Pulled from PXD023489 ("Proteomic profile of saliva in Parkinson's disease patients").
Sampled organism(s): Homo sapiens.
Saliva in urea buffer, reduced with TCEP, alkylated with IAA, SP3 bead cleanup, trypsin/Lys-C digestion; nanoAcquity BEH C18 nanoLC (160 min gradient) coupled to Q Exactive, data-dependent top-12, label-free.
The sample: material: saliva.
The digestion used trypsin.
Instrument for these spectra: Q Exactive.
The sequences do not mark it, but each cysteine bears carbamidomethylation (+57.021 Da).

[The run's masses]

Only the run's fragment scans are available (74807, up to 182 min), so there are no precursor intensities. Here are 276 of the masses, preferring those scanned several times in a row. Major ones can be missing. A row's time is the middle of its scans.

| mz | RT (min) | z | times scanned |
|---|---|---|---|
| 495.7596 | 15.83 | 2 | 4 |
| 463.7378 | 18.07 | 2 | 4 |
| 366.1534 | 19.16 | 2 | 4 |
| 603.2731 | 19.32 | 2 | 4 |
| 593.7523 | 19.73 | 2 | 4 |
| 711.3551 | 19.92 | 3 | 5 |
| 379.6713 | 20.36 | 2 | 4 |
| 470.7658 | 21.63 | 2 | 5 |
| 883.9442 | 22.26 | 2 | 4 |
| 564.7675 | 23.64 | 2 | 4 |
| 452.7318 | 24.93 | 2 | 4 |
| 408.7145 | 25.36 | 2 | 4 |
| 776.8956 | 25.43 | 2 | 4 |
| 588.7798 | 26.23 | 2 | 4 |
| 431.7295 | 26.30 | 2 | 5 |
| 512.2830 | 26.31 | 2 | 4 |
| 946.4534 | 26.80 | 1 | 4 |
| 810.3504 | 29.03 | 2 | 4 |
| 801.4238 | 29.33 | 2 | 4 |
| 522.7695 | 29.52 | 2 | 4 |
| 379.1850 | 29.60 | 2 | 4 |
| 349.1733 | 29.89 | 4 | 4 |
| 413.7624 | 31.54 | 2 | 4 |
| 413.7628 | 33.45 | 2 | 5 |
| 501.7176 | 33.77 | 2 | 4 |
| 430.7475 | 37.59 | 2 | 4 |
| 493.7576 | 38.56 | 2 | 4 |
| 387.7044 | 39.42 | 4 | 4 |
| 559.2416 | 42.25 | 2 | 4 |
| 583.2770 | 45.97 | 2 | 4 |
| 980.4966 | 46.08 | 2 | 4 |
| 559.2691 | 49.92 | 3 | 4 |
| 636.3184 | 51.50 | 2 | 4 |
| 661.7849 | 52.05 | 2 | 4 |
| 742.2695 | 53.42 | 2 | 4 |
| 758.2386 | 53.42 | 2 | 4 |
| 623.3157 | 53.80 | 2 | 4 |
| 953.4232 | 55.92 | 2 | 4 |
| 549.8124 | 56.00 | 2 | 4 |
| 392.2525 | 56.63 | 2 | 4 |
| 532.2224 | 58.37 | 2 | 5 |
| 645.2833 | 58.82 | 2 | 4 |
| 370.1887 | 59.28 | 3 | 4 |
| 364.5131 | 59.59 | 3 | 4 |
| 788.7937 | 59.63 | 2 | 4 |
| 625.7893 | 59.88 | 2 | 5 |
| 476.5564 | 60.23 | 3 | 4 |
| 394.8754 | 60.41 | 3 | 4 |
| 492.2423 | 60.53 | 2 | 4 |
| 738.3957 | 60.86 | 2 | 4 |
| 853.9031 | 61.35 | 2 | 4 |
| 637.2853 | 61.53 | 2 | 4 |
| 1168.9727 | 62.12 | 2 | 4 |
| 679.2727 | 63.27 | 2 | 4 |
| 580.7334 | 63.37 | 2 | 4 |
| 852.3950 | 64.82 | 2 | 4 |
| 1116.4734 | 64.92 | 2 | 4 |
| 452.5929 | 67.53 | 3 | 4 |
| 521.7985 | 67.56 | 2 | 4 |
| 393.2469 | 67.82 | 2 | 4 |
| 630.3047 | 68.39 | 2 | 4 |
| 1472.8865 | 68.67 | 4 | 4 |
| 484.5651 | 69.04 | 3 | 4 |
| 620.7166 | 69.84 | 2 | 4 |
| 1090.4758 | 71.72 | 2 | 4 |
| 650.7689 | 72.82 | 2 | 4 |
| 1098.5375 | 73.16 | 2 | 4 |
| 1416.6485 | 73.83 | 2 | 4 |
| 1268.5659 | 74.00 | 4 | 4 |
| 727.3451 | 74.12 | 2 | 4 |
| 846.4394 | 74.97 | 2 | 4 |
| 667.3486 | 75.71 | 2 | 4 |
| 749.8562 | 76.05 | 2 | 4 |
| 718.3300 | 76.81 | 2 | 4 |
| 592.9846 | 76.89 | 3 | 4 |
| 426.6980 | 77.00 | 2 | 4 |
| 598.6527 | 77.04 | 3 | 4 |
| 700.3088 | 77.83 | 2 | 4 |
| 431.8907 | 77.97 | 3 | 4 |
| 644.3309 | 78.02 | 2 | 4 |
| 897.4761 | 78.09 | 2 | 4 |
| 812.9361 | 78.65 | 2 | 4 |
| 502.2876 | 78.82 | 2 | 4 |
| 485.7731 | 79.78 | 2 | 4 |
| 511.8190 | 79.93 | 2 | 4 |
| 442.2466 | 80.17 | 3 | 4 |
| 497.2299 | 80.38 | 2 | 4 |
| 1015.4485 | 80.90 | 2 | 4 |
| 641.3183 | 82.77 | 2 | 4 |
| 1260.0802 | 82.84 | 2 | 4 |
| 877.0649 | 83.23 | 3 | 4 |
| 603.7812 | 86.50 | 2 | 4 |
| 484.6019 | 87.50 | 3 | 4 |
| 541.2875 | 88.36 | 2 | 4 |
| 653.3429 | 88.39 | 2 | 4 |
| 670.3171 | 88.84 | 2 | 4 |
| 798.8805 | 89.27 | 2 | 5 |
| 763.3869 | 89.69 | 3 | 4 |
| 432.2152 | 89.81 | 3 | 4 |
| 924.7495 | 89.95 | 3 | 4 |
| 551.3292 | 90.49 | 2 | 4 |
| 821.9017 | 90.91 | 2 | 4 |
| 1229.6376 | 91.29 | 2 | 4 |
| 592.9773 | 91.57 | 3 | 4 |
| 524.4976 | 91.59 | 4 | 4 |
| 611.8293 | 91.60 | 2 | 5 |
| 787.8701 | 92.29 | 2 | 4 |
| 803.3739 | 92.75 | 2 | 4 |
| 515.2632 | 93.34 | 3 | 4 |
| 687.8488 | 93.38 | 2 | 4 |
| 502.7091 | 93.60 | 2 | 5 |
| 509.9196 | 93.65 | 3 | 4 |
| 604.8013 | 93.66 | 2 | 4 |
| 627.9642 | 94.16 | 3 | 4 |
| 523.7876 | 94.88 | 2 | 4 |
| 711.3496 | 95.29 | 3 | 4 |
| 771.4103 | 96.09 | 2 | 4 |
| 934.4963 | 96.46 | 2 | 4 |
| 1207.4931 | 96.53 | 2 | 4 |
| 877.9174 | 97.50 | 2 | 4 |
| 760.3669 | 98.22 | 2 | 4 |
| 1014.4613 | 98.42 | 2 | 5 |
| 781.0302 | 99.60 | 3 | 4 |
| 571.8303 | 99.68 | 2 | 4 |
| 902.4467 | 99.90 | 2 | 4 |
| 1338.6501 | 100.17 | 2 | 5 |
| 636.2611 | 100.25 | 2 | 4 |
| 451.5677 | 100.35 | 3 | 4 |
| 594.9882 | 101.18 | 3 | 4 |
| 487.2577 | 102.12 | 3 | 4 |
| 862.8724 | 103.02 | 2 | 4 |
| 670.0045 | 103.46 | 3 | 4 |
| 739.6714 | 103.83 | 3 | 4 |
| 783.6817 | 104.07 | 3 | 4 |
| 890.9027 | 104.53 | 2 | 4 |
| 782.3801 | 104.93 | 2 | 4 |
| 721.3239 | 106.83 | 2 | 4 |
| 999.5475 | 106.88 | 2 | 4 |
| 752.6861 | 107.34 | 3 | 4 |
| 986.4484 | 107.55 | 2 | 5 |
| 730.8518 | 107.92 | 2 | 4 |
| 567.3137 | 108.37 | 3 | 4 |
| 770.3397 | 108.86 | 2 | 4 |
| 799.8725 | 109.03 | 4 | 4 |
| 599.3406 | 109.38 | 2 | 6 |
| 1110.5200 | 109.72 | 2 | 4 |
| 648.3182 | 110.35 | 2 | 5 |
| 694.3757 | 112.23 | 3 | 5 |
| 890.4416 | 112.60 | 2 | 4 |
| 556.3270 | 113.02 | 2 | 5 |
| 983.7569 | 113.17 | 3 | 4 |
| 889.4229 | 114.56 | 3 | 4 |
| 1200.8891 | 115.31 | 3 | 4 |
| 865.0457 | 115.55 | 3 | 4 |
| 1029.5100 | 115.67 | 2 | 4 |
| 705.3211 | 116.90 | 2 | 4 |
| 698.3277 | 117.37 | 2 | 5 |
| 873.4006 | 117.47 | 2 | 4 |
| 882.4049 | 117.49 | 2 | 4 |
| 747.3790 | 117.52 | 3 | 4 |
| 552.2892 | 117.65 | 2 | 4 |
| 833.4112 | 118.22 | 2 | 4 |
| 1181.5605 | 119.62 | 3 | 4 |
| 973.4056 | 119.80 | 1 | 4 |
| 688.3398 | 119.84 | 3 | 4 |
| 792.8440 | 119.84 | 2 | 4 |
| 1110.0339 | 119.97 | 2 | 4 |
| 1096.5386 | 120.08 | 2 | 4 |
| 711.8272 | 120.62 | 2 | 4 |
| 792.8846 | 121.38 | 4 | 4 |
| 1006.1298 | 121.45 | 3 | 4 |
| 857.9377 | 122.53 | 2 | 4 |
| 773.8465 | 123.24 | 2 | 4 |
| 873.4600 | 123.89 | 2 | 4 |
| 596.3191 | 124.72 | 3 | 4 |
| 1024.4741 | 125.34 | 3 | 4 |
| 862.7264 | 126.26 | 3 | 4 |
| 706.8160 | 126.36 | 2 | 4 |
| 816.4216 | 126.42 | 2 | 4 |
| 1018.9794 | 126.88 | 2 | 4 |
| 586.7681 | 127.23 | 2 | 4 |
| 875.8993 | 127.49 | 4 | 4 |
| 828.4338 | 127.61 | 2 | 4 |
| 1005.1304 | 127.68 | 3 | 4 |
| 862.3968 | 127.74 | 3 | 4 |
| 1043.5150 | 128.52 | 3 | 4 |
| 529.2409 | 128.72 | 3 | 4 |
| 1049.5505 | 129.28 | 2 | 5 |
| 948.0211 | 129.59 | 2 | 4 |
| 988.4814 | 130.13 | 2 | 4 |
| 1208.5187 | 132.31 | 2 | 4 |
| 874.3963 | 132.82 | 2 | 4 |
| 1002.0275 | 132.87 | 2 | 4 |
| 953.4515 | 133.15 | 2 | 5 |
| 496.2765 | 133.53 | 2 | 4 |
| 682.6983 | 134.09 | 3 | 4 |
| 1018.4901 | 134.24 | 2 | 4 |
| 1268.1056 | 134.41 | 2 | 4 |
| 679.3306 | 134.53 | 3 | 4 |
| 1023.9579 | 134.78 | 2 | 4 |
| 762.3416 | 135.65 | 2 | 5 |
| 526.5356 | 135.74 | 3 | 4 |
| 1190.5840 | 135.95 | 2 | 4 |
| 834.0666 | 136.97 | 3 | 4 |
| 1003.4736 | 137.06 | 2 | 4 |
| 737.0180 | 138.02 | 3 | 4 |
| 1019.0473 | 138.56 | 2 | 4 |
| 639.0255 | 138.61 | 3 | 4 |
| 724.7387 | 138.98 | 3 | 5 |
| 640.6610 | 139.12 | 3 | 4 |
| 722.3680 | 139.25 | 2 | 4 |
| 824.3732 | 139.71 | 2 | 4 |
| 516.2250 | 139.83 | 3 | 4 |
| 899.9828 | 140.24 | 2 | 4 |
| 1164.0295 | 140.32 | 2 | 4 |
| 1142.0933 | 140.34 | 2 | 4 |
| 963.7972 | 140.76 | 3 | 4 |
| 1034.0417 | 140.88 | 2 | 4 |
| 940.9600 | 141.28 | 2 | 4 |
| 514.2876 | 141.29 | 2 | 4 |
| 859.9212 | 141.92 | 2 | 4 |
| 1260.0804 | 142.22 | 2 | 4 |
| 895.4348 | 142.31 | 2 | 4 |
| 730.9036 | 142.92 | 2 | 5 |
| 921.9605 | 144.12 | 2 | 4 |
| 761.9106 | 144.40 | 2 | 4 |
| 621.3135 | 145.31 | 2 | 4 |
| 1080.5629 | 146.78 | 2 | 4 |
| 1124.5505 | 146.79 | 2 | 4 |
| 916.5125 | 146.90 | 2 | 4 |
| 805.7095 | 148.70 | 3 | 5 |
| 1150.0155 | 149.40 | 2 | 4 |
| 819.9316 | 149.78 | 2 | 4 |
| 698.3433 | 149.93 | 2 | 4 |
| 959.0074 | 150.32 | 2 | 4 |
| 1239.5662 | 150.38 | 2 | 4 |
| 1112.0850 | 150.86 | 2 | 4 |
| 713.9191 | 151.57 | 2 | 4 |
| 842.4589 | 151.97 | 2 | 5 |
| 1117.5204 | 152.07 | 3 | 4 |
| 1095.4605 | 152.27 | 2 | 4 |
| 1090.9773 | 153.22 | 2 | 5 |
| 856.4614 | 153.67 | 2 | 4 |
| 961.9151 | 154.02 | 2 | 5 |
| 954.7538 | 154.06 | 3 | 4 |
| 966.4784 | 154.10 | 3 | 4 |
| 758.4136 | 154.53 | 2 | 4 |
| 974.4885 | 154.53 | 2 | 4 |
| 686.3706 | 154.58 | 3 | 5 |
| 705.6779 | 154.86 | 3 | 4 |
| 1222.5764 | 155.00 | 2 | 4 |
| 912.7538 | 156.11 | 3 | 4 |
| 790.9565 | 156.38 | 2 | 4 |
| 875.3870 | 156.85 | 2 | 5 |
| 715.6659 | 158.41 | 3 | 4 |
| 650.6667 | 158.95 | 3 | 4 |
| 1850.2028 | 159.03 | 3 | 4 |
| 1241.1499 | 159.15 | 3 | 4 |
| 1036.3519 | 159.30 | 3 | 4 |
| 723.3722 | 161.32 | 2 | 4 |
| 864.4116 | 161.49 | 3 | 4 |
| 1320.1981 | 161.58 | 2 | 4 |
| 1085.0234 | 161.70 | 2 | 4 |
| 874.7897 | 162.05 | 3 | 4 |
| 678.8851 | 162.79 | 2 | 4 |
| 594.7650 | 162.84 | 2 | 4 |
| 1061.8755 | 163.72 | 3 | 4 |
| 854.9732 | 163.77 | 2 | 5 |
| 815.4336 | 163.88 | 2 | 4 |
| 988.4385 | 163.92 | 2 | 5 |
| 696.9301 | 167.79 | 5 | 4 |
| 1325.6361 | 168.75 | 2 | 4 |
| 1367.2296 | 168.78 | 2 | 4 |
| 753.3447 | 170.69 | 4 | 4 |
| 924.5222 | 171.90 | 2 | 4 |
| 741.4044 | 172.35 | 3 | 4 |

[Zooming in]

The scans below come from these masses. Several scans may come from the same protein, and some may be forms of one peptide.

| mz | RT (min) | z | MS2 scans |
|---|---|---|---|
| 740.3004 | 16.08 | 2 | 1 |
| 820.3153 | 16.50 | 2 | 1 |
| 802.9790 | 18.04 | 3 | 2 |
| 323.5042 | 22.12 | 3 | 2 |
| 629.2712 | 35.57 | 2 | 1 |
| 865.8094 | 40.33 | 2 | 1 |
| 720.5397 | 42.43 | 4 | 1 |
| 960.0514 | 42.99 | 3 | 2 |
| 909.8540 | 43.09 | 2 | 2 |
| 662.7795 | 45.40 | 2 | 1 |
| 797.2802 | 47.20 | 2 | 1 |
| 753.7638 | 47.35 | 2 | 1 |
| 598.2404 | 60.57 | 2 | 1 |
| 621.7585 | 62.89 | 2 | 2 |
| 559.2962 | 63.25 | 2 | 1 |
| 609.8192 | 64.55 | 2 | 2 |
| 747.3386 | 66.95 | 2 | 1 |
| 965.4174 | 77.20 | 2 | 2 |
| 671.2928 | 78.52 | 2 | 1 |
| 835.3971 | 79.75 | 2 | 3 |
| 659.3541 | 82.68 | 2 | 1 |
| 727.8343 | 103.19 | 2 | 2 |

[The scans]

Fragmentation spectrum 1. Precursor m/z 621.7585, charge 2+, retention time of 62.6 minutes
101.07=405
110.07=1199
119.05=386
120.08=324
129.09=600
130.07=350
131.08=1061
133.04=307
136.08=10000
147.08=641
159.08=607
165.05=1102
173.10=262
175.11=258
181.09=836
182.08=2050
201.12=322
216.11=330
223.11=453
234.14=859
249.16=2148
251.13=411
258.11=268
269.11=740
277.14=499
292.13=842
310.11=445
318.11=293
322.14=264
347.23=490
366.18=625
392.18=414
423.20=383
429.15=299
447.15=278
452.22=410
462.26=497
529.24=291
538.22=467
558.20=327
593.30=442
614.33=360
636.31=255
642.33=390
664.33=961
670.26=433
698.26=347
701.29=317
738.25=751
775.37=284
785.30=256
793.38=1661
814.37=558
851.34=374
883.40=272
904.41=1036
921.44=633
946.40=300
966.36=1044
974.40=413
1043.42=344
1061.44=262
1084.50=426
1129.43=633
Sequence: LYDLHGDCSY
ID confidence: almost certain, 99%
Not ruled out: none found
Protein: Mucin-5B (MUC5B, Q9HC84)
Annotation: 136.08 -> imm(Y) | 249.16 -> a2 | 182.08 -> y1 | 110.07 -> imm(H) | 966.36 -> y8 | 738.25 -> y6 | 269.11 -> y2 | 1129.43 -> y9 | 366.18 -> internal-DLH | 814.37 -> b7 | 310.11 -> internal-HGD | 392.18 -> b3 | 974.40 -> b8 | 642.33 -> b5 | 423.20 -> internal-DLHG | 851.34 -> y7 | 614.33 -> a5 | 1043.42 -> b9-H2O | 133.04 -> imm(C(cam)) | 529.24 -> internal-YDLH | 1061.44 -> b9

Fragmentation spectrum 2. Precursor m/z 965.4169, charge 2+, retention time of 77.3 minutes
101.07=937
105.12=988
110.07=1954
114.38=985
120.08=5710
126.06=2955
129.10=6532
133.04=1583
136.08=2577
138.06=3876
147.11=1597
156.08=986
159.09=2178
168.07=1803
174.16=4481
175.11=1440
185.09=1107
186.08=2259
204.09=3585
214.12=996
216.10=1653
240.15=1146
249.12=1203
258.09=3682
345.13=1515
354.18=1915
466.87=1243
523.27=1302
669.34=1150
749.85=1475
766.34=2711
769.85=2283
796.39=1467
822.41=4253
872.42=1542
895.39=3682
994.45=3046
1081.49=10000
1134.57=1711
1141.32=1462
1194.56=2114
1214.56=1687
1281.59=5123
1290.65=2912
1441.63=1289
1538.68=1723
Sequence: FEDPCSLSVENENYAR
ID confidence: almost certain, 99%
Not ruled out: none found
Protein: Mucin-5B (MUC5B, Q9HC84)
Annotation: 1081.49 -> y9 | 120.08 -> imm(F) | 1281.59 -> y11 | 895.39 -> y7 | 994.45 -> y8 | 766.34 -> y6 | 136.08 -> imm(Y) | 769.85 -> y13++ | 1194.56 -> y10 | 1538.68 -> y13 | 133.04 -> imm(C(cam)) | 523.27 -> y4 | 1441.63 -> y12 | 249.12 -> a2

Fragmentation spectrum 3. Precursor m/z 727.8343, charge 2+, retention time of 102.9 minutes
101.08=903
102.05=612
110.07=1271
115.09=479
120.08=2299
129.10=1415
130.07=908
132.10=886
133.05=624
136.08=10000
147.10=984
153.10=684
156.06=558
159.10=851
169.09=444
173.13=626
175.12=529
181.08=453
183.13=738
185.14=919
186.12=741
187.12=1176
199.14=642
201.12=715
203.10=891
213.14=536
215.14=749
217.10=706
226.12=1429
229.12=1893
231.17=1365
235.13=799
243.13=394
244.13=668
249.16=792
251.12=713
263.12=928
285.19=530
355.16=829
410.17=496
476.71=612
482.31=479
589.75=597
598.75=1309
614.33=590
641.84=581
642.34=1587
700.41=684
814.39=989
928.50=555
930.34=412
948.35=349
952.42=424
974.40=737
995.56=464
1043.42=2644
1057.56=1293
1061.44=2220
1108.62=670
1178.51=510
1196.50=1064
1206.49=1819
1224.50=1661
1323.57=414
Relative to scan 1, the neutral mass is about 212.15 Da heavier. The peaks in common include scan 1's b5, b8 and b9. Shifted by that mass: that scan's y8 to 1178.51 (y10 here).
Sequence: LYDLHGDCSYVL
ID confidence: almost certain, 99%
Not ruled out: none found
Protein: Mucin-5B (MUC5B, Q9HC84)
Annotation: 136.08 -> imm(Y) | 1043.42 -> b9-H2O | 1061.44 -> b9 | 1206.49 -> b10-H2O | 1224.50 -> b10 | 642.34 -> b5 | 231.17 -> y2 | 110.07 -> imm(H) | 249.16 -> a2 | 974.40 -> b8 | 614.33 -> a5 | 1178.51 -> y10 | 1323.57 -> b11

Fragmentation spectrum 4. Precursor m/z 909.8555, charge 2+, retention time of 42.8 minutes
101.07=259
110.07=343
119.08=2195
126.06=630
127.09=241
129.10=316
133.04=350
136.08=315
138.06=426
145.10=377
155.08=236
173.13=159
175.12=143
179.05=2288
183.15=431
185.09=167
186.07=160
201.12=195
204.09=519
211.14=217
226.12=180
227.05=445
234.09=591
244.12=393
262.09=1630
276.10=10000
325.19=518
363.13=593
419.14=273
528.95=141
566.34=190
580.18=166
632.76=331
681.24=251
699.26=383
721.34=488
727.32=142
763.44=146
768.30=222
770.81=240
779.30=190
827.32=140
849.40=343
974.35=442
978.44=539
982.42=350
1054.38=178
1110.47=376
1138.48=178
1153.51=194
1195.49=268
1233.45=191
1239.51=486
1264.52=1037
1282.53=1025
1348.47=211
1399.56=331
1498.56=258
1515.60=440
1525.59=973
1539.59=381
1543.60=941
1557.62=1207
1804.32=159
Sequence: TCPLNMQHQECGSPC
ID confidence: almost certain, 99%
Not ruled out: none found
Protein: Mucin-5B (MUC5B, Q9HC84)
Annotation: 276.10 -> y2 | 179.05 -> y1 | 262.09 -> b2 | 1557.62 -> y13 | 1525.59 -> b13-H2O | 1543.60 -> b13 | 363.13 -> y3 | 234.09 -> a2 | 325.19 -> internal-PLN | 721.34 -> internal-PLNMQH | 1239.51 -> b10 | 974.35 -> y8 | 183.15 -> internal-PL-CO | 1539.59 -> y13-H2O | 1110.47 -> b9 | 982.42 -> b8 | 133.04 -> imm(C(cam)) | 110.07 -> imm(H) | 1399.56 -> b11 | 101.07 -> imm(Q) | 770.81 -> y13-NH3++ | 211.14 -> internal-PL | 1233.45 -> y10 | 779.30 -> y13++ | 185.09 -> internal-SP | 580.18 -> y5

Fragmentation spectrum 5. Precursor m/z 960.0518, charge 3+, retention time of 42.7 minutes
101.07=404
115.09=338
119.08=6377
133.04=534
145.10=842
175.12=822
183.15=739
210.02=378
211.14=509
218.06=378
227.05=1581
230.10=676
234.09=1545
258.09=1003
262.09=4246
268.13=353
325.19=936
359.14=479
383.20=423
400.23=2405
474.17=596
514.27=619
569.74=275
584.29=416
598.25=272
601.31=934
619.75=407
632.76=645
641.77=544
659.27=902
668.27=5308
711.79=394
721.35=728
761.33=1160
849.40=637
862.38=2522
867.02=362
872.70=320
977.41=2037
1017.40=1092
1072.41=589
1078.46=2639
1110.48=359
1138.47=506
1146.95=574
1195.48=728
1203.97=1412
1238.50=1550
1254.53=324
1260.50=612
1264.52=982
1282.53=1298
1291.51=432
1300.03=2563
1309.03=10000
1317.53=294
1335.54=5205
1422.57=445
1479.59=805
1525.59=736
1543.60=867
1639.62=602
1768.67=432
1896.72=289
Relative to scan 4, this peptide measures about 1059.44 Da heavier. The peaks in common include scan 4's b2, b9 and b13. Shifted by that mass, divided by the ion's charge: scan 4's y1 to 1238.50 (y10 here), y2 to 1335.54 (y11 here), y3 to 1422.57 (y12 here), y5 to 1639.62 (y14 here), y13++ to 1309.03 (y22++ here).
Sequence: TCPLNMQHQECGSPCTDTCSNPQR
ID confidence: almost certain, 99%
Not ruled out: none found
Protein: Mucin-5B (MUC5B, Q9HC84)
Annotation: 1309.03 -> y22++ | 668.27 -> y11++ | 1335.54 -> y11 | 262.09 -> b2 | 1078.46 -> y9 | 1300.03 -> y22-H2O++ | 862.38 -> y7 | 400.23 -> y3 | 977.41 -> y8 | 1238.50 -> y10 | 234.09 -> a2 | 1203.97 -> y20++ | 761.33 -> y6 | 1017.40 -> y17++ | 258.09 -> internal-CP | 325.19 -> internal-PLN | 601.31 -> y5 | 659.27 -> y11-H2O++ | 1543.60 -> b13 | 175.12 -> y1 | 1479.59 -> y13 | 1525.59 -> b13-H2O | 721.35 -> internal-PLNMQH | 230.10 -> internal-CP-CO | 514.27 -> y4 | 1260.50 -> y21++ | 1639.62 -> y14 | 474.17 -> internal-PCTD | 1146.95 -> y19++ | 133.04 -> imm(C(cam)) | 359.14 -> b3 | 1422.57 -> y12 | 1768.67 -> y15 | 383.20 -> y3-NH3 | 584.29 -> internal-PLNMQ | 619.75 -> y10++ | 101.07 -> imm(Q) | 711.79 -> y12++ | 1110.48 -> b9 | 1317.53 -> y11-H2O | 1896.72 -> y16

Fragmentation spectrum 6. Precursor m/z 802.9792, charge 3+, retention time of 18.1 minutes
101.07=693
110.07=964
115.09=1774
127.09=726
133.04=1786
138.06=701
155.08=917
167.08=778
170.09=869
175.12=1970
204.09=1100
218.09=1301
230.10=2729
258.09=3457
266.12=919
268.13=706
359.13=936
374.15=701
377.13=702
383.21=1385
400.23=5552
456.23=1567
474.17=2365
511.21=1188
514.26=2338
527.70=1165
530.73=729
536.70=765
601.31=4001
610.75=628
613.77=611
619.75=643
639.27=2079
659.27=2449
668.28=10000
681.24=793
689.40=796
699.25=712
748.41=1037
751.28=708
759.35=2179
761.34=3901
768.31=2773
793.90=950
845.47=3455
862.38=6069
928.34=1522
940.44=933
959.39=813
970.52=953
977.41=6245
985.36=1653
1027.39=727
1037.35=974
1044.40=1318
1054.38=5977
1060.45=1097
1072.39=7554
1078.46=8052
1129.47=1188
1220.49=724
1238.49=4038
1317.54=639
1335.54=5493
Compared with scan 5, this peptide measures about 471.22 Da lighter. Recurring here: scan 5's y6, y7, y8, y9, y10, y10++, y11 and y11++. Moved by the same mass: that scan's b9 to 639.27 (b5 here), b13 to 1072.39 (b9 here).
Sequence: NMQHQECGSPCTDTCSNPQR
ID confidence: almost certain, 99%
Not ruled out: none found
Protein: Mucin-5B (MUC5B, Q9HC84)
Annotation: 668.28 -> y11++ | 1078.46 -> y9 | 1072.39 -> b9 | 977.41 -> y8 | 862.38 -> y7 | 1054.38 -> b9-H2O | 400.23 -> y3 | 1335.54 -> y11 | 1238.49 -> y10 | 601.31 -> y5 | 761.34 -> y6 | 258.09 -> internal-PC | 768.31 -> b6 | 230.10 -> internal-PC-CO | 659.27 -> y11-H2O++ | 639.27 -> b5 | 175.12 -> y1 | 133.04 -> imm(C(cam)) | 985.36 -> b8 | 928.34 -> b7 | 383.21 -> y3-NH3 | 1044.40 -> a9 | 511.21 -> b4 | 1060.45 -> y9-H2O | 110.07 -> imm(H) | 536.70 -> b9++ | 530.73 -> y9-H2O++ | 1220.49 -> y10-H2O | 751.28 -> b6-NH3 | 374.15 -> b3 | 101.07 -> imm(Q) | 619.75 -> y10++ | 1317.54 -> y11-H2O | 610.75 -> y10-H2O++

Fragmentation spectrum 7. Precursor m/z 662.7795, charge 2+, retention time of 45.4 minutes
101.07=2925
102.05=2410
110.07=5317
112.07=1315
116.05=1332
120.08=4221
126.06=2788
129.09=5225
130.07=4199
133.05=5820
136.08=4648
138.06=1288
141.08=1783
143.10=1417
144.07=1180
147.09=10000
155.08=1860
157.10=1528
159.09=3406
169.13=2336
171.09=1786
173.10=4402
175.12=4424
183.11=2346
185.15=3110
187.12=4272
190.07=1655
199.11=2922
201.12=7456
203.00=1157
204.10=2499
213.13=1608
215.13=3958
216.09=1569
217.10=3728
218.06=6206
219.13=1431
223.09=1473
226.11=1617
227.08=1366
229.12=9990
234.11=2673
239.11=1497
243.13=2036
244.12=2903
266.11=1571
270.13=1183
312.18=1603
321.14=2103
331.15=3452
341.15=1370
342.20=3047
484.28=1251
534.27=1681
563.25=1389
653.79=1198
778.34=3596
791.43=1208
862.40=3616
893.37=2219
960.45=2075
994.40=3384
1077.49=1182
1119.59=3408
Sequence: CGLTDN(+0.98)ENCLK
ID confidence: more likely than not, 75%
Not ruled out: none found
Protein: Mucin-5B (MUC5B, Q9HC84), if the peptide is right
Annotation: 218.06 -> b2 | 778.34 -> y6 | 331.15 -> b3 | 994.40 -> y8 | 102.05 -> imm(E) | 893.37 -> y7 | 534.27 -> y4

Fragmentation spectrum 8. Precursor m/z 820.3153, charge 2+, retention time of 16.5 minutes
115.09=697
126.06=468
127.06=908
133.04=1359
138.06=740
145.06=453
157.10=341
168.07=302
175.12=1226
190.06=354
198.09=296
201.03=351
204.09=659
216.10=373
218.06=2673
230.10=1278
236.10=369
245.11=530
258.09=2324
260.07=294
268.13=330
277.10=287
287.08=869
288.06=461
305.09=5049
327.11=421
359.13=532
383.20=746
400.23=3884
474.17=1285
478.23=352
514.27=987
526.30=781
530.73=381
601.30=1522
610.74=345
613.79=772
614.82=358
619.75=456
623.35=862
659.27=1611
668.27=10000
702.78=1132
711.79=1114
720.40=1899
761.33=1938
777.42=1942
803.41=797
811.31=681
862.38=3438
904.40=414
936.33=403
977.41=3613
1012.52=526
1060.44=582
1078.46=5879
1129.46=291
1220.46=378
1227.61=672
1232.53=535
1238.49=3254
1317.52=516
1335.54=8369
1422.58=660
Against scan 6, this peptide measures about 767.30 Da lighter. Shared peaks include that scan's y6, y7, y8, y9, y10, y10++, y11 and y11++. Shifted by that mass: that scan's b8 to 218.06 (b2 here), b9 to 305.09 (b3 here).
Sequence: CGSPCTDTCSNPQR
ID confidence: almost certain, 99%
Not ruled out: none found
Protein: Mucin-5B (MUC5B, Q9HC84)
Annotation: 668.27 -> y11++ | 1335.54 -> y11 | 1078.46 -> y9 | 305.09 -> b3 | 400.23 -> y3 | 977.41 -> y8 | 862.38 -> y7 | 1238.49 -> y10 | 218.06 -> b2 | 258.09 -> internal-PC | 761.33 -> y6 | 659.27 -> y11-H2O++ | 601.30 -> y5 | 133.04 -> a1 | 474.17 -> internal-PCTD | 230.10 -> internal-PC-CO | 175.12 -> y1 | 702.78 -> y12-H2O++ | 711.79 -> y12++ | 514.27 -> y4 | 287.08 -> b3-H2O | 811.31 -> prec-H2O++ | 1422.58 -> y12 | 1060.44 -> y9-H2O | 1317.52 -> y11-H2O | 619.75 -> y10++ | 530.73 -> y9-H2O++ | 190.06 -> a2 | 610.74 -> y10-H2O++ | 277.10 -> a3

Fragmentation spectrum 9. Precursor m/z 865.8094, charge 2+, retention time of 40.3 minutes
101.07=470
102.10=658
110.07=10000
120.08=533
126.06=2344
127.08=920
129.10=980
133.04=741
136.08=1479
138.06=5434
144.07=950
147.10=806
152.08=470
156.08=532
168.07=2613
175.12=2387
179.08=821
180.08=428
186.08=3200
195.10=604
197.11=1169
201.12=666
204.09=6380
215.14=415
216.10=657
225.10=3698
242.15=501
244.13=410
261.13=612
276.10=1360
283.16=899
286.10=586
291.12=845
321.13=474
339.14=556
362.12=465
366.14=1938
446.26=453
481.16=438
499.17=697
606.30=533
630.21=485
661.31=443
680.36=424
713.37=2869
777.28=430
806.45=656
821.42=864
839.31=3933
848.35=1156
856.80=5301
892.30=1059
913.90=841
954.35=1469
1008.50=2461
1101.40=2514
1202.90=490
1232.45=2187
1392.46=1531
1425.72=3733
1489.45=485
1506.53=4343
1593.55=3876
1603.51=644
Sequence: HSNCMFDTCNCER
ID confidence: almost certain, 99%
Not ruled out: none found
Protein: Mucin-5B (MUC5B, Q9HC84)
Annotation: 110.07 -> imm(H) | 856.80 -> prec-H2O++ | 1506.53 -> y11 | 839.31 -> y6 | 1593.55 -> y12 | 225.10 -> b2 | 1101.40 -> y8 | 175.12 -> y1 | 1232.45 -> y9 | 1392.46 -> y10 | 954.35 -> y7 | 892.30 -> b7 | 133.04 -> imm(C(cam)) | 499.17 -> b4 | 339.14 -> b3 | 120.08 -> imm(F) | 630.21 -> b5 | 321.13 -> b3-H2O | 481.16 -> b4-H2O | 777.28 -> b6

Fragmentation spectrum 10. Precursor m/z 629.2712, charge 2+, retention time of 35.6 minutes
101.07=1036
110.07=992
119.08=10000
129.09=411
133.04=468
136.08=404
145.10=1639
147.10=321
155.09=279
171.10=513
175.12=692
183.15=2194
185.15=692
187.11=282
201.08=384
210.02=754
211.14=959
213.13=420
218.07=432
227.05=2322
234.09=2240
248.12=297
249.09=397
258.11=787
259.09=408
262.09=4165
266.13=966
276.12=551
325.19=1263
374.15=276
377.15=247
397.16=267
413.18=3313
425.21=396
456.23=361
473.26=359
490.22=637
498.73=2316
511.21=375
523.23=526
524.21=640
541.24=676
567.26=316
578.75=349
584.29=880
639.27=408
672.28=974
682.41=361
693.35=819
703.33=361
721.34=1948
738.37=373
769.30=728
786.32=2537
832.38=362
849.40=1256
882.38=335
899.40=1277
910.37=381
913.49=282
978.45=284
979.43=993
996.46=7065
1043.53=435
Compared with scan 4, the neutral mass is about 561.17 Da lighter. Shared peaks include that scan's b2. Shifted by that mass, divided by the ion's charge: scan 4's y8 to 413.18 (y3 here), y10 to 672.28 (y5 here), y13 to 996.46 (y8 here), y13++ to 498.73 (y8++ here).
Sequence: TCPLNMQHQE
ID confidence: almost certain, 99%
Not ruled out: none found
Protein: Mucin-5B (MUC5B, Q9HC84)
Annotation: 996.46 -> y8 | 262.09 -> b2 | 413.18 -> y3 | 786.32 -> y6 | 498.73 -> y8++ | 234.09 -> a2 | 721.34 -> internal-PLNMQH | 899.40 -> y7 | 325.19 -> internal-PLN | 101.07 -> imm(Q) | 979.43 -> y8-NH3 | 110.07 -> imm(H) | 672.28 -> y5 | 266.13 -> internal-QH | 584.29 -> internal-PLNMQ | 258.11 -> y2-H2O | 541.24 -> y4 | 524.21 -> y4-NH3 | 490.22 -> y8-NH3++ | 276.12 -> y2 | 523.23 -> y4-H2O | 511.21 -> internal-NMQH | 456.23 -> internal-PLNM | 578.75 -> y9++ | 882.38 -> y7-NH3 | 978.45 -> y8-H2O | 374.15 -> internal-NMQ | 397.16 -> internal-MQH

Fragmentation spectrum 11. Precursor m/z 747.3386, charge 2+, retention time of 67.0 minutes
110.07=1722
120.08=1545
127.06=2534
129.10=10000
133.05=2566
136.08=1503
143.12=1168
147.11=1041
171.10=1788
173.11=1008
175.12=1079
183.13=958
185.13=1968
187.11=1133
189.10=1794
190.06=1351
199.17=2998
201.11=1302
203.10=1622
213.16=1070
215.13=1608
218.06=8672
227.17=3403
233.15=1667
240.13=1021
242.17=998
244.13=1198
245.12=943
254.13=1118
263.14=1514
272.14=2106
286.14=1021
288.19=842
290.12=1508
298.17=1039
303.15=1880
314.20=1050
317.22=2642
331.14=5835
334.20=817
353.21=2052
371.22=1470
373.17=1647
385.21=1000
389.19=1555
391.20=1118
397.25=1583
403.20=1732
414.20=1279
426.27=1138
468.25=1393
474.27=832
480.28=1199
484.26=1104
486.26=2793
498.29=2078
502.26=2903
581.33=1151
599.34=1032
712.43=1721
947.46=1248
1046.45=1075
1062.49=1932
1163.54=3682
Sequence: CGLTDNENCLKAV
ID confidence: more likely than not, 80%
Not ruled out: none found
Protein: Mucin-5B (MUC5B, Q9HC84), if the peptide is right
Annotation: 218.06 -> b2 | 331.14 -> b3 | 1163.54 -> y10 | 317.22 -> y3 | 1062.49 -> y9 | 303.15 -> a3 | 947.46 -> y8

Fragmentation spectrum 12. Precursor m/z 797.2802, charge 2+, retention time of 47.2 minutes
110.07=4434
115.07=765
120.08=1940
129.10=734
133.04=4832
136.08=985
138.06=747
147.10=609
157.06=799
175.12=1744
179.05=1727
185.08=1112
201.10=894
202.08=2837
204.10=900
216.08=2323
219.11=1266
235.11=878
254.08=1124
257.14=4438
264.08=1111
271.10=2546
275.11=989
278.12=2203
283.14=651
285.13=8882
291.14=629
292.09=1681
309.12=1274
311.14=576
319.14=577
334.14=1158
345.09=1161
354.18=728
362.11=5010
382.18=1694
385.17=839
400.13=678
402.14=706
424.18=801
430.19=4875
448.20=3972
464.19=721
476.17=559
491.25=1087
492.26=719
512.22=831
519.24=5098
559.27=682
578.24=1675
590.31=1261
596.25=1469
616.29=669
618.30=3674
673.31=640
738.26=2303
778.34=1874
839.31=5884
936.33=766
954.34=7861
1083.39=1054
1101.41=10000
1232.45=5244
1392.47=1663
Compared with scan 9, this peptide measures about 137.06 Da lighter. The peaks in common include scan 9's y1, y6, y7, y8, y9 and y10. Shifted by that mass: scan 9's b3 to 202.08 (b2 here), b4 to 362.11 (b3 here).
Sequence: SNCMFDTCNCER
ID confidence: almost certain, 99%
Not ruled out: none found
Protein: Mucin-5B (MUC5B, Q9HC84) (or a close relative)
Annotation: 1101.41 -> y8 | 954.34 -> y7 | 839.31 -> y6 | 1232.45 -> y9 | 362.11 -> b3 | 133.04 -> imm(C(cam)) | 202.08 -> b2 | 738.26 -> y5 | 120.08 -> imm(F) | 175.12 -> y1 | 578.24 -> y4 | 1392.47 -> y10 | 345.09 -> b3-NH3 | 1083.39 -> y8-H2O | 936.33 -> y7-H2O | 464.19 -> y3

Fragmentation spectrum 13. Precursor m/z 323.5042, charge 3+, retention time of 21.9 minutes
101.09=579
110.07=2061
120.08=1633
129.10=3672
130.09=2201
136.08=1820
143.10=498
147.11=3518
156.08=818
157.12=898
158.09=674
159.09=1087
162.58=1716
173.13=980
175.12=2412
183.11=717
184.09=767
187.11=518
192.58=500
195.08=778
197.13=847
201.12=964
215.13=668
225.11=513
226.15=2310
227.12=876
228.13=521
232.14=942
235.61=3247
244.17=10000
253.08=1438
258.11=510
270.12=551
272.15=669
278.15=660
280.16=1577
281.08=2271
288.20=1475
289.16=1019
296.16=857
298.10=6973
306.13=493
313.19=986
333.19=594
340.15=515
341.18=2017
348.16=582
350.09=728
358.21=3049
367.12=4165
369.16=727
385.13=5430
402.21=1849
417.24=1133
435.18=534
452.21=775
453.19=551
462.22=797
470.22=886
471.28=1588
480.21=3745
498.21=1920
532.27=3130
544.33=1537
Sequence: CHSIINPK
ID confidence: almost certain, 99%
Not ruled out: none found
Protein: Mucin-5B (MUC5B, Q9HC84)
Annotation: 244.17 -> y2 | 298.10 -> b2 | 385.13 -> b3 | 367.12 -> b3-H2O | 480.21 -> b4-H2O | 147.11 -> y1 | 358.21 -> y3 | 130.09 -> y1-NH3 | 110.07 -> imm(H) | 341.18 -> y3-NH3 | 498.21 -> b4 | 201.12 -> internal-SI | 470.22 -> a4 | 183.11 -> internal-SI-H2O | 228.13 -> internal-IN

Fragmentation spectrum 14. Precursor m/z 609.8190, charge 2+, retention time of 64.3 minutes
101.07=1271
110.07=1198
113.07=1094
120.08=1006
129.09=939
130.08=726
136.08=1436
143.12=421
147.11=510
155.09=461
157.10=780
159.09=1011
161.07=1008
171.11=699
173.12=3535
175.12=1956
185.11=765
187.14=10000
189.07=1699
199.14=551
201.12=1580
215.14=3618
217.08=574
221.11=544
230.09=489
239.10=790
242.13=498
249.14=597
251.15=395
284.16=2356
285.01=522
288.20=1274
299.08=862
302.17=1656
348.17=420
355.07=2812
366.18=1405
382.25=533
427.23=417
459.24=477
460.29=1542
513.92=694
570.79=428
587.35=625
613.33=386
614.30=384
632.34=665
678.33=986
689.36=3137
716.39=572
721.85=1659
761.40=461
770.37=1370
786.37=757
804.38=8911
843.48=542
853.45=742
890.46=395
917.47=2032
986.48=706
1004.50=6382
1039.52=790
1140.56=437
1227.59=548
Sequence: TLSLDGGDTAIR
ID confidence: almost certain, 99%
Not ruled out: none found
Protein: Mucin-5B (MUC5B, Q9HC84)
Annotation: 187.14 -> a2 | 804.38 -> y8 | 1004.50 -> y10 | 215.14 -> b2 | 689.36 -> y7 | 284.16 -> b3-H2O | 917.47 -> y9 | 175.12 -> y1 | 302.17 -> b3 | 460.29 -> y4 | 786.37 -> y8-H2O | 986.48 -> y10-H2O | 632.34 -> y6 | 217.08 -> internal-DT | 459.24 -> y9++

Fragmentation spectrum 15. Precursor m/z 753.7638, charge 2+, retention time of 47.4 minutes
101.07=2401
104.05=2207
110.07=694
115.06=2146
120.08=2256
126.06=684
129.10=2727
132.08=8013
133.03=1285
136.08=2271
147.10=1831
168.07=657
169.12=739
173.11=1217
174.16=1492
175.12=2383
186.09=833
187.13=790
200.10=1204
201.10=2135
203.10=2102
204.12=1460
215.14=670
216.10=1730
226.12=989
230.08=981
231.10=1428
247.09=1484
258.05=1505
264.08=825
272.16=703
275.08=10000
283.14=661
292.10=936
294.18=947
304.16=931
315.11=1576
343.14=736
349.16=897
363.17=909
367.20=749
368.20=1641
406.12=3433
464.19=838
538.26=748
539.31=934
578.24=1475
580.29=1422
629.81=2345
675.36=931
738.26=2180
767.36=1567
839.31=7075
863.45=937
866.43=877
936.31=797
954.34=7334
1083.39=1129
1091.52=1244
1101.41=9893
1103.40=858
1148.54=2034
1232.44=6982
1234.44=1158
Compared with scan 12, the neutral mass is about 87.03 Da lighter. The peaks in common include that scan's y1, y3, y4, y5, y6, y7, y8 and y9. Shifted by that mass: scan 12's b3 to 275.08 (b2 here).
Sequence: NCMFDTCNCER
ID confidence: almost certain, 99%
Not ruled out: none found
Protein: Mucin-5B (MUC5B, Q9HC84) (or a close relative)
Annotation: 275.08 -> b2 | 1101.41 -> y8 | 954.34 -> y7 | 839.31 -> y6 | 1232.44 -> y9 | 406.12 -> b3 | 175.12 -> y1 | 120.08 -> imm(F) | 104.05 -> imm(M) | 738.26 -> y5 | 258.05 -> b2-NH3 | 247.09 -> a2 | 578.24 -> y4 | 1083.39 -> y8-H2O | 304.16 -> y2 | 464.19 -> y3

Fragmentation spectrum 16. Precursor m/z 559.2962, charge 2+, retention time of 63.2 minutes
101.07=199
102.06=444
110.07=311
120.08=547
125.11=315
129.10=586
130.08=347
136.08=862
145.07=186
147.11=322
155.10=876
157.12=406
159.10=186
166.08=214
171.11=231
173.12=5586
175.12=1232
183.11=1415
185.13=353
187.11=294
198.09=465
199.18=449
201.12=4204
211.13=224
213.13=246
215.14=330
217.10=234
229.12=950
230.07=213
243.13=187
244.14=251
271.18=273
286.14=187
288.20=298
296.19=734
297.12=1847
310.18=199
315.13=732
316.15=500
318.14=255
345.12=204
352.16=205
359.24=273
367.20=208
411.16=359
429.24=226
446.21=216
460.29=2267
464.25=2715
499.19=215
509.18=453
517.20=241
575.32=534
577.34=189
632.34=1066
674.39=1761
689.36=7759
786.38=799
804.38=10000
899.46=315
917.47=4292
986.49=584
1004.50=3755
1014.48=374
Relative to scan 14, the neutral mass is about 101.05 Da lighter. Recurring here: scan 14's y1, y4, y6, y7, y8, y9 and y10. Shifted by that mass: that scan's b3 to 201.12 (b2 here).
Sequence: LSLDGGDTAIR
ID confidence: almost certain, 99%
Not ruled out: none found
Protein: Mucin-5B (MUC5B, Q9HC84)
Annotation: 804.38 -> y8 | 689.36 -> y7 | 917.47 -> y9 | 201.12 -> b2 | 1004.50 -> y10 | 460.29 -> y4 | 175.12 -> y1 | 632.34 -> y6 | 229.12 -> internal-LD | 296.19 -> b3-H2O | 986.49 -> y10-H2O | 575.32 -> y5 | 316.15 -> internal-SLD | 185.13 -> internal-AI | 899.46 -> y9-H2O | 288.20 -> y2 | 359.24 -> y3 | 271.18 -> y2-NH3 | 429.24 -> b4 | 230.07 -> internal-DGG | 286.14 -> internal-LDG

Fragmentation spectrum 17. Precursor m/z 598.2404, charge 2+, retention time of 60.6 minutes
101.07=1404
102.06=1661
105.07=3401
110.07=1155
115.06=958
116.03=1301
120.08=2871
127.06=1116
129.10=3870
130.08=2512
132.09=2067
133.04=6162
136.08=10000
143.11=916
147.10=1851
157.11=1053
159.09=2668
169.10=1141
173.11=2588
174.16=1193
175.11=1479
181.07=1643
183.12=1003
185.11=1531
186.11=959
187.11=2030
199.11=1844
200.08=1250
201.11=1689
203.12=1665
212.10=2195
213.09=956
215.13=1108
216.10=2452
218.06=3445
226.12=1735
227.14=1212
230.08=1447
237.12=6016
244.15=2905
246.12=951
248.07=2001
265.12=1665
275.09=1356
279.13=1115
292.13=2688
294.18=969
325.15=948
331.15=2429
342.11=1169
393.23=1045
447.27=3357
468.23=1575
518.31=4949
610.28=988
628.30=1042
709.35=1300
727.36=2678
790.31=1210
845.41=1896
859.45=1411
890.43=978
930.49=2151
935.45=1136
Sequence: CGLTDNENCL
ID confidence: about even, 45%
Not ruled out: none found
Protein: Mucin-5B (MUC5B, Q9HC84), if the peptide is right
Annotation: 133.04 -> a1 | 218.06 -> b2 | 292.13 -> y2 | 331.15 -> b3 | 102.06 -> imm(E) | 790.31 -> b7

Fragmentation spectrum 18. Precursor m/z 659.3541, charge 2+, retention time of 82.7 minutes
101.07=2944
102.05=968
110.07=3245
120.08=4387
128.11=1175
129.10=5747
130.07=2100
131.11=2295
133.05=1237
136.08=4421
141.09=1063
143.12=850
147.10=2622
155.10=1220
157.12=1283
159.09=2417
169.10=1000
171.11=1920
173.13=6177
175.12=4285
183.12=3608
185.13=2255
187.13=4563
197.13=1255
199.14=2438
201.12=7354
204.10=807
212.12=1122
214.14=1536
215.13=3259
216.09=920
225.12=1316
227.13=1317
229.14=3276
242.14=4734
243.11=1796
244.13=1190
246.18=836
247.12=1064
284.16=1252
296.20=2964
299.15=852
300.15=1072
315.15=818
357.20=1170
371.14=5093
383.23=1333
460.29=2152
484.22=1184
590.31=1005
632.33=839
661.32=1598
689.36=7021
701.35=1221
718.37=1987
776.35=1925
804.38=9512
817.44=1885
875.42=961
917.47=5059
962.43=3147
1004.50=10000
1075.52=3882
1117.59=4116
Against scan 14, this peptide measures about 99.07 Da heavier. Recurring here: scan 14's y4, y6, y7, y8, y9 and y10.
Sequence: VTLSLDGGDTAIR
ID confidence: almost certain, 99%
Not ruled out: none found
Protein: Mucin-5B (MUC5B, Q9HC84)
Annotation: 1004.50 -> y10 | 804.38 -> y8 | 201.12 -> b2 | 689.36 -> y7 | 173.13 -> a2 | 917.47 -> y9 | 1117.59 -> y11 | 296.20 -> b3-H2O | 460.29 -> y4 | 383.23 -> b4-H2O | 632.33 -> y6

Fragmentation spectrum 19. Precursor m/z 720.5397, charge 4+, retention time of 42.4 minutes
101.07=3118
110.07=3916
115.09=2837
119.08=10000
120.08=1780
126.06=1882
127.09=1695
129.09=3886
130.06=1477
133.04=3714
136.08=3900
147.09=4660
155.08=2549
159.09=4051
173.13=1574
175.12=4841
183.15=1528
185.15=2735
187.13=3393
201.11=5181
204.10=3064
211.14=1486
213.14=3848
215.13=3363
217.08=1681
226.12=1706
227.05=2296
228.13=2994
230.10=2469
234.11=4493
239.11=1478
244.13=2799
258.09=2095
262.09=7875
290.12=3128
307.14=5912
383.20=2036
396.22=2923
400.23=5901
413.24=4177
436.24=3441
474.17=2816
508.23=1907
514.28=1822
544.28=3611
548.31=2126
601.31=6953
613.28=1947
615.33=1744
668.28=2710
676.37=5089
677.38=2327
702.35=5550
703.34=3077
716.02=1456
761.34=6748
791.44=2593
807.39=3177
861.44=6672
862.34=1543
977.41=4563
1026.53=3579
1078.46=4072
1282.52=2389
Sequence: TCPLNMQHQECGSPCTDTCSNPQR at M+1
ID confidence: about even, 60%
Not ruled out: TCPLN(+0.98)MQHQECGSPCTDTCSNPQR (less likely, 20%); TCPLNMQHQ(+0.98)ECGSPCTDTCSNPQR (less likely, 5%); TCPLNMQ(+0.98)HQECGSPCTDTCSNPQR (less likely, 5%)
A deamidated peptide is hard to tell from a heavier isotope of the unmodified one.
Protein: Mucin-5B (MUC5B, Q9HC84)
Annotation for the first candidate: 262.09 -> b2 | 601.31 -> y5 | 761.34 -> y6 | 400.23 -> y3 | 175.12 -> y1 | 977.41 -> y8 | 1078.46 -> y9 | 110.07 -> imm(H) | 133.04 -> imm(C(cam)) | 101.07 -> imm(Q) | 474.17 -> internal-PCTD | 668.28 -> y11++ | 383.20 -> y3-NH3 | 514.28 -> y4

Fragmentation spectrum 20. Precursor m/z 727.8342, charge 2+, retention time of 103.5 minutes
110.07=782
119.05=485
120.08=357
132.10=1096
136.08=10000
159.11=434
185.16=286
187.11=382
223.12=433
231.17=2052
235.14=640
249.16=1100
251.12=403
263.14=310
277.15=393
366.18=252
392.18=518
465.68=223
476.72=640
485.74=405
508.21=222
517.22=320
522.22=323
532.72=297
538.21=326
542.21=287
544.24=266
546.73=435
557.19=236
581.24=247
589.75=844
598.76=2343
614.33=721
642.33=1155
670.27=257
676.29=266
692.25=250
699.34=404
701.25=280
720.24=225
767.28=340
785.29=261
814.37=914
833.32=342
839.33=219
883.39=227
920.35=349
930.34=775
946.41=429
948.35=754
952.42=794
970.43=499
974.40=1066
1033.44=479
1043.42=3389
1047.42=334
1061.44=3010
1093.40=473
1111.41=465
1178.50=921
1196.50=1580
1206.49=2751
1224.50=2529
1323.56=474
Same precursor as scan 3. Recurring here: scan 3's b5, b8, b9, b10, b11 and y2.
Sequence: LYDLHGDCSYVL
ID confidence: almost certain, 99%
Not ruled out: none found
Protein: Mucin-5B (MUC5B, Q9HC84)
Annotation: 136.08 -> imm(Y) | 1043.42 -> b9-H2O | 1061.44 -> b9 | 1206.49 -> b10-H2O | 1224.50 -> b10 | 231.17 -> y2 | 1196.50 -> a10 | 642.33 -> b5 | 249.16 -> a2 | 132.10 -> y1 | 974.40 -> b8 | 814.37 -> b7 | 110.07 -> imm(H) | 614.33 -> a5 | 235.14 -> internal-YV-CO | 392.18 -> b3 | 1033.44 -> a9 | 1323.56 -> b11 | 946.41 -> a8 | 699.34 -> b6 | 277.15 -> b2 | 522.22 -> b9-H2O++ | 263.14 -> internal-YV

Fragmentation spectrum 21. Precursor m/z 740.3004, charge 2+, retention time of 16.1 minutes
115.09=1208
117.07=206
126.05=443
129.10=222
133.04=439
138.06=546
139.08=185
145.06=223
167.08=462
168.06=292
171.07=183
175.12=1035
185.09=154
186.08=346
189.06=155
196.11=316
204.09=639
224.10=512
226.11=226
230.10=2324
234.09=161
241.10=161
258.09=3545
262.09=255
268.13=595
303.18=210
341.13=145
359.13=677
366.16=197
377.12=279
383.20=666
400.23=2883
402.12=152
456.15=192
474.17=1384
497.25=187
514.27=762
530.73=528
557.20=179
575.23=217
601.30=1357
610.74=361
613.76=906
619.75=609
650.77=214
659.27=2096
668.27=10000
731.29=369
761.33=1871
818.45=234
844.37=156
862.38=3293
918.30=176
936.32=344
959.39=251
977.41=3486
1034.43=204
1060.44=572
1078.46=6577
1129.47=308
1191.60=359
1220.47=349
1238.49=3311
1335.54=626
Against scan 8, this peptide measures about 160.03 Da lighter. Recurring here: that scan's y6, y7, y8, y9, y10, y10++, y11 and y11++.
Sequence: GSPCTDTCSNPQR
ID confidence: almost certain, 99%
Not ruled out: none found
Protein: Mucin-5B (MUC5B, Q9HC84)
Annotation: 668.27 -> y11++ | 1078.46 -> y9 | 258.09 -> internal-PC | 977.41 -> y8 | 1238.49 -> y10 | 862.38 -> y7 | 400.23 -> y3 | 230.10 -> internal-PC-CO | 659.27 -> y11-H2O++ | 761.33 -> y6 | 474.17 -> internal-PCTD | 601.30 -> y5 | 175.12 -> y1 | 514.27 -> y4 | 383.20 -> y3-NH3 | 1335.54 -> y11 | 619.75 -> y10++ | 1060.44 -> y9-H2O | 530.73 -> y9-H2O++ | 224.10 -> b3-H2O | 133.04 -> imm(C(cam)) | 731.29 -> prec-H2O++ | 610.74 -> y10-H2O++ | 1220.47 -> y10-H2O | 262.09 -> internal-CT | 959.39 -> y8-H2O | 303.18 -> y2 | 117.07 -> a2 | 497.25 -> y4-NH3 | 234.09 -> internal-CT-CO | 844.37 -> y7-H2O

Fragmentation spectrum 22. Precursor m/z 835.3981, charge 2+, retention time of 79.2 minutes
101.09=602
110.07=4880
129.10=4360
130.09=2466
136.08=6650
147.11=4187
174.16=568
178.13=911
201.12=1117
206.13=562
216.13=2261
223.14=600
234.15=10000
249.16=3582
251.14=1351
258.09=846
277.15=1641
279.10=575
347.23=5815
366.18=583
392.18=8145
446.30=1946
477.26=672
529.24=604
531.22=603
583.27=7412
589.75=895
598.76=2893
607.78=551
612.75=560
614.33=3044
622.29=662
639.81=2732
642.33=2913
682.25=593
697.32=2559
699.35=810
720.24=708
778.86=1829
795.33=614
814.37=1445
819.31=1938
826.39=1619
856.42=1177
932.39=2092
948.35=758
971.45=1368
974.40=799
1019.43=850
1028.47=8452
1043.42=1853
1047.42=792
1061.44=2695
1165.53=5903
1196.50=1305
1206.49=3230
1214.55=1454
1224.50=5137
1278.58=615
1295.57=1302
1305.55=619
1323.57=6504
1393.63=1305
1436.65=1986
Compared with scan 3, this peptide measures about 215.13 Da heavier. Recurring here: that scan's b5, b8, b9, b10 and b11. Shifted by that mass: that scan's y2 to 446.30 (y4 here), y10 to 1393.63 (y12 here).
Sequence: LYDLHGDCSYVLSK
ID confidence: almost certain, 99%
Not ruled out: none found
Protein: Mucin-5B (MUC5B, Q9HC84)
Annotation: 234.15 -> y2 | 1028.47 -> y9 | 392.18 -> b3 | 583.27 -> y10++ | 136.08 -> imm(Y) | 1323.57 -> b11 | 1165.53 -> y10 | 347.23 -> y3 | 1224.50 -> b10 | 110.07 -> imm(H) | 129.10 -> y1-H2O | 147.11 -> y1 | 249.16 -> a2 | 1206.49 -> b10-H2O | 614.33 -> a5 | 642.33 -> b5 | 639.81 -> y11++ | 1061.44 -> b9 | 697.32 -> y12++ | 130.09 -> y1-NH3 | 216.13 -> y2-H2O | 1436.65 -> b12 | 446.30 -> y4 | 1043.42 -> b9-H2O | 778.86 -> y13++ | 277.15 -> b2 | 826.39 -> prec-H2O++ | 814.37 -> b7 | 971.45 -> y8 | 1196.50 -> a10 | 1393.63 -> y12 | 1295.57 -> a11 | 856.42 -> y7 | 201.12 -> internal-LS | 699.35 -> b6 | 974.40 -> b8 | 1305.55 -> b11-H2O | 529.24 -> internal-YDLH | 531.22 -> b9++ | 366.18 -> internal-DLH | 279.10 -> internal-YD | 612.75 -> b10++

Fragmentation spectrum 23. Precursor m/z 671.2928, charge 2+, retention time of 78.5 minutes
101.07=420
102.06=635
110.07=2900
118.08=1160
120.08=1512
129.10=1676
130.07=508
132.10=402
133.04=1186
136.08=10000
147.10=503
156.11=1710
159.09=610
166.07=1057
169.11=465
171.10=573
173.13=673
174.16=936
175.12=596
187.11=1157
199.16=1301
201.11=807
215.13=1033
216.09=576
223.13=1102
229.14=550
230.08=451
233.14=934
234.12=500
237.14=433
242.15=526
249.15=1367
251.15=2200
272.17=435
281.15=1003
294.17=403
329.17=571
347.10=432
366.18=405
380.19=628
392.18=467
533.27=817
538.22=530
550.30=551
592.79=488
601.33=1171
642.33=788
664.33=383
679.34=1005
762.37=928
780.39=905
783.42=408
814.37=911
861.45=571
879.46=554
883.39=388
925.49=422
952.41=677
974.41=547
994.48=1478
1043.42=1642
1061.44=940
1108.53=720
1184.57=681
Compared with scan 1, the neutral mass is about 99.07 Da heavier. The peaks in common include that scan's b3, b5, b7, b8 and b9. Moved by the same mass: that scan's y1 to 281.15 (y2 here).
Sequence: LYDLHGDCSYV
ID confidence: highly likely, 85%
Not ruled out: none found
Protein: Mucin-5B (MUC5B, Q9HC84)
Annotation: 136.08 -> imm(Y) | 110.07 -> imm(H) | 1043.42 -> b9-H2O | 133.04 -> imm(C(cam)) | 118.08 -> y1 | 281.15 -> y2 | 1061.44 -> b9 | 814.37 -> b7 | 642.33 -> b5 | 974.41 -> b8 | 392.18 -> b3 | 366.18 -> internal-DLH

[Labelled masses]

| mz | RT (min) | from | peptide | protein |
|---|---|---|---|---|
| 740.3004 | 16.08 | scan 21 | GSPCTDTCSNPQR | MUC5B |
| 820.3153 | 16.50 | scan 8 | CGSPCTDTCSNPQR | MUC5B |
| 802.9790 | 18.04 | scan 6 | NMQHQECGSPCTDTCSNPQR | MUC5B |
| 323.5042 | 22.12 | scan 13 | CHSIINPK | MUC5B |
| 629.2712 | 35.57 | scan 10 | TCPLNMQHQE | MUC5B |
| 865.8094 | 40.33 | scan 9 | HSNCMFDTCNCER | MUC5B |
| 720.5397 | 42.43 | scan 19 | TCPLNMQHQECGSPCTDTCSNPQR at M+1 (uncertain) | MUC5B |
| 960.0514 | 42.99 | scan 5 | TCPLNMQHQECGSPCTDTCSNPQR | MUC5B |
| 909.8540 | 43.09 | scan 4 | TCPLNMQHQECGSPC | MUC5B |
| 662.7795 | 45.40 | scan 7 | CGLTDN(+0.98)ENCLK (uncertain) | MUC5B, if the peptide is right |
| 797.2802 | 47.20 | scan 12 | SNCMFDTCNCER | MUC5B (or a close relative) |
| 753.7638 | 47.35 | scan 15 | NCMFDTCNCER | MUC5B (or a close relative) |
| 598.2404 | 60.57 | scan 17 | CGLTDNENCL (only a guess) | MUC5B, if the peptide is right |
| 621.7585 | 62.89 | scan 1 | LYDLHGDCSY | MUC5B |
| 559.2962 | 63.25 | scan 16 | LSLDGGDTAIR | MUC5B |
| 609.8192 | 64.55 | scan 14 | TLSLDGGDTAIR | MUC5B |
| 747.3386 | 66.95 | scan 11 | CGLTDNENCLKAV (uncertain) | MUC5B, if the peptide is right |
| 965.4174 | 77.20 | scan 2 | FEDPCSLSVENENYAR | MUC5B |
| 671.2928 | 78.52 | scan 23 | LYDLHGDCSYV | MUC5B |
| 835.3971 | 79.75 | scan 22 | LYDLHGDCSYVLSK | MUC5B |
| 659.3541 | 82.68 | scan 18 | VTLSLDGGDTAIR | MUC5B |
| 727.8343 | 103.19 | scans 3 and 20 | LYDLHGDCSYVL | MUC5B |

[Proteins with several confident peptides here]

- Scans 1, 2, 3, 4, 5, 6, 8, 9, 10, 12, 13, 14, 15, 16, 18, 19, 20, 21, 22 and 23: 18 peptides of Mucin-5B (MUC5B, Q9HC84). These scans cover residues 328-351, 440-453, 481-493, 604-619, 635-642 and 645-657 of its 5762 residues. 2 of the peptides could also come from a close relative. Scans 7, 11 and 17 may belong here too.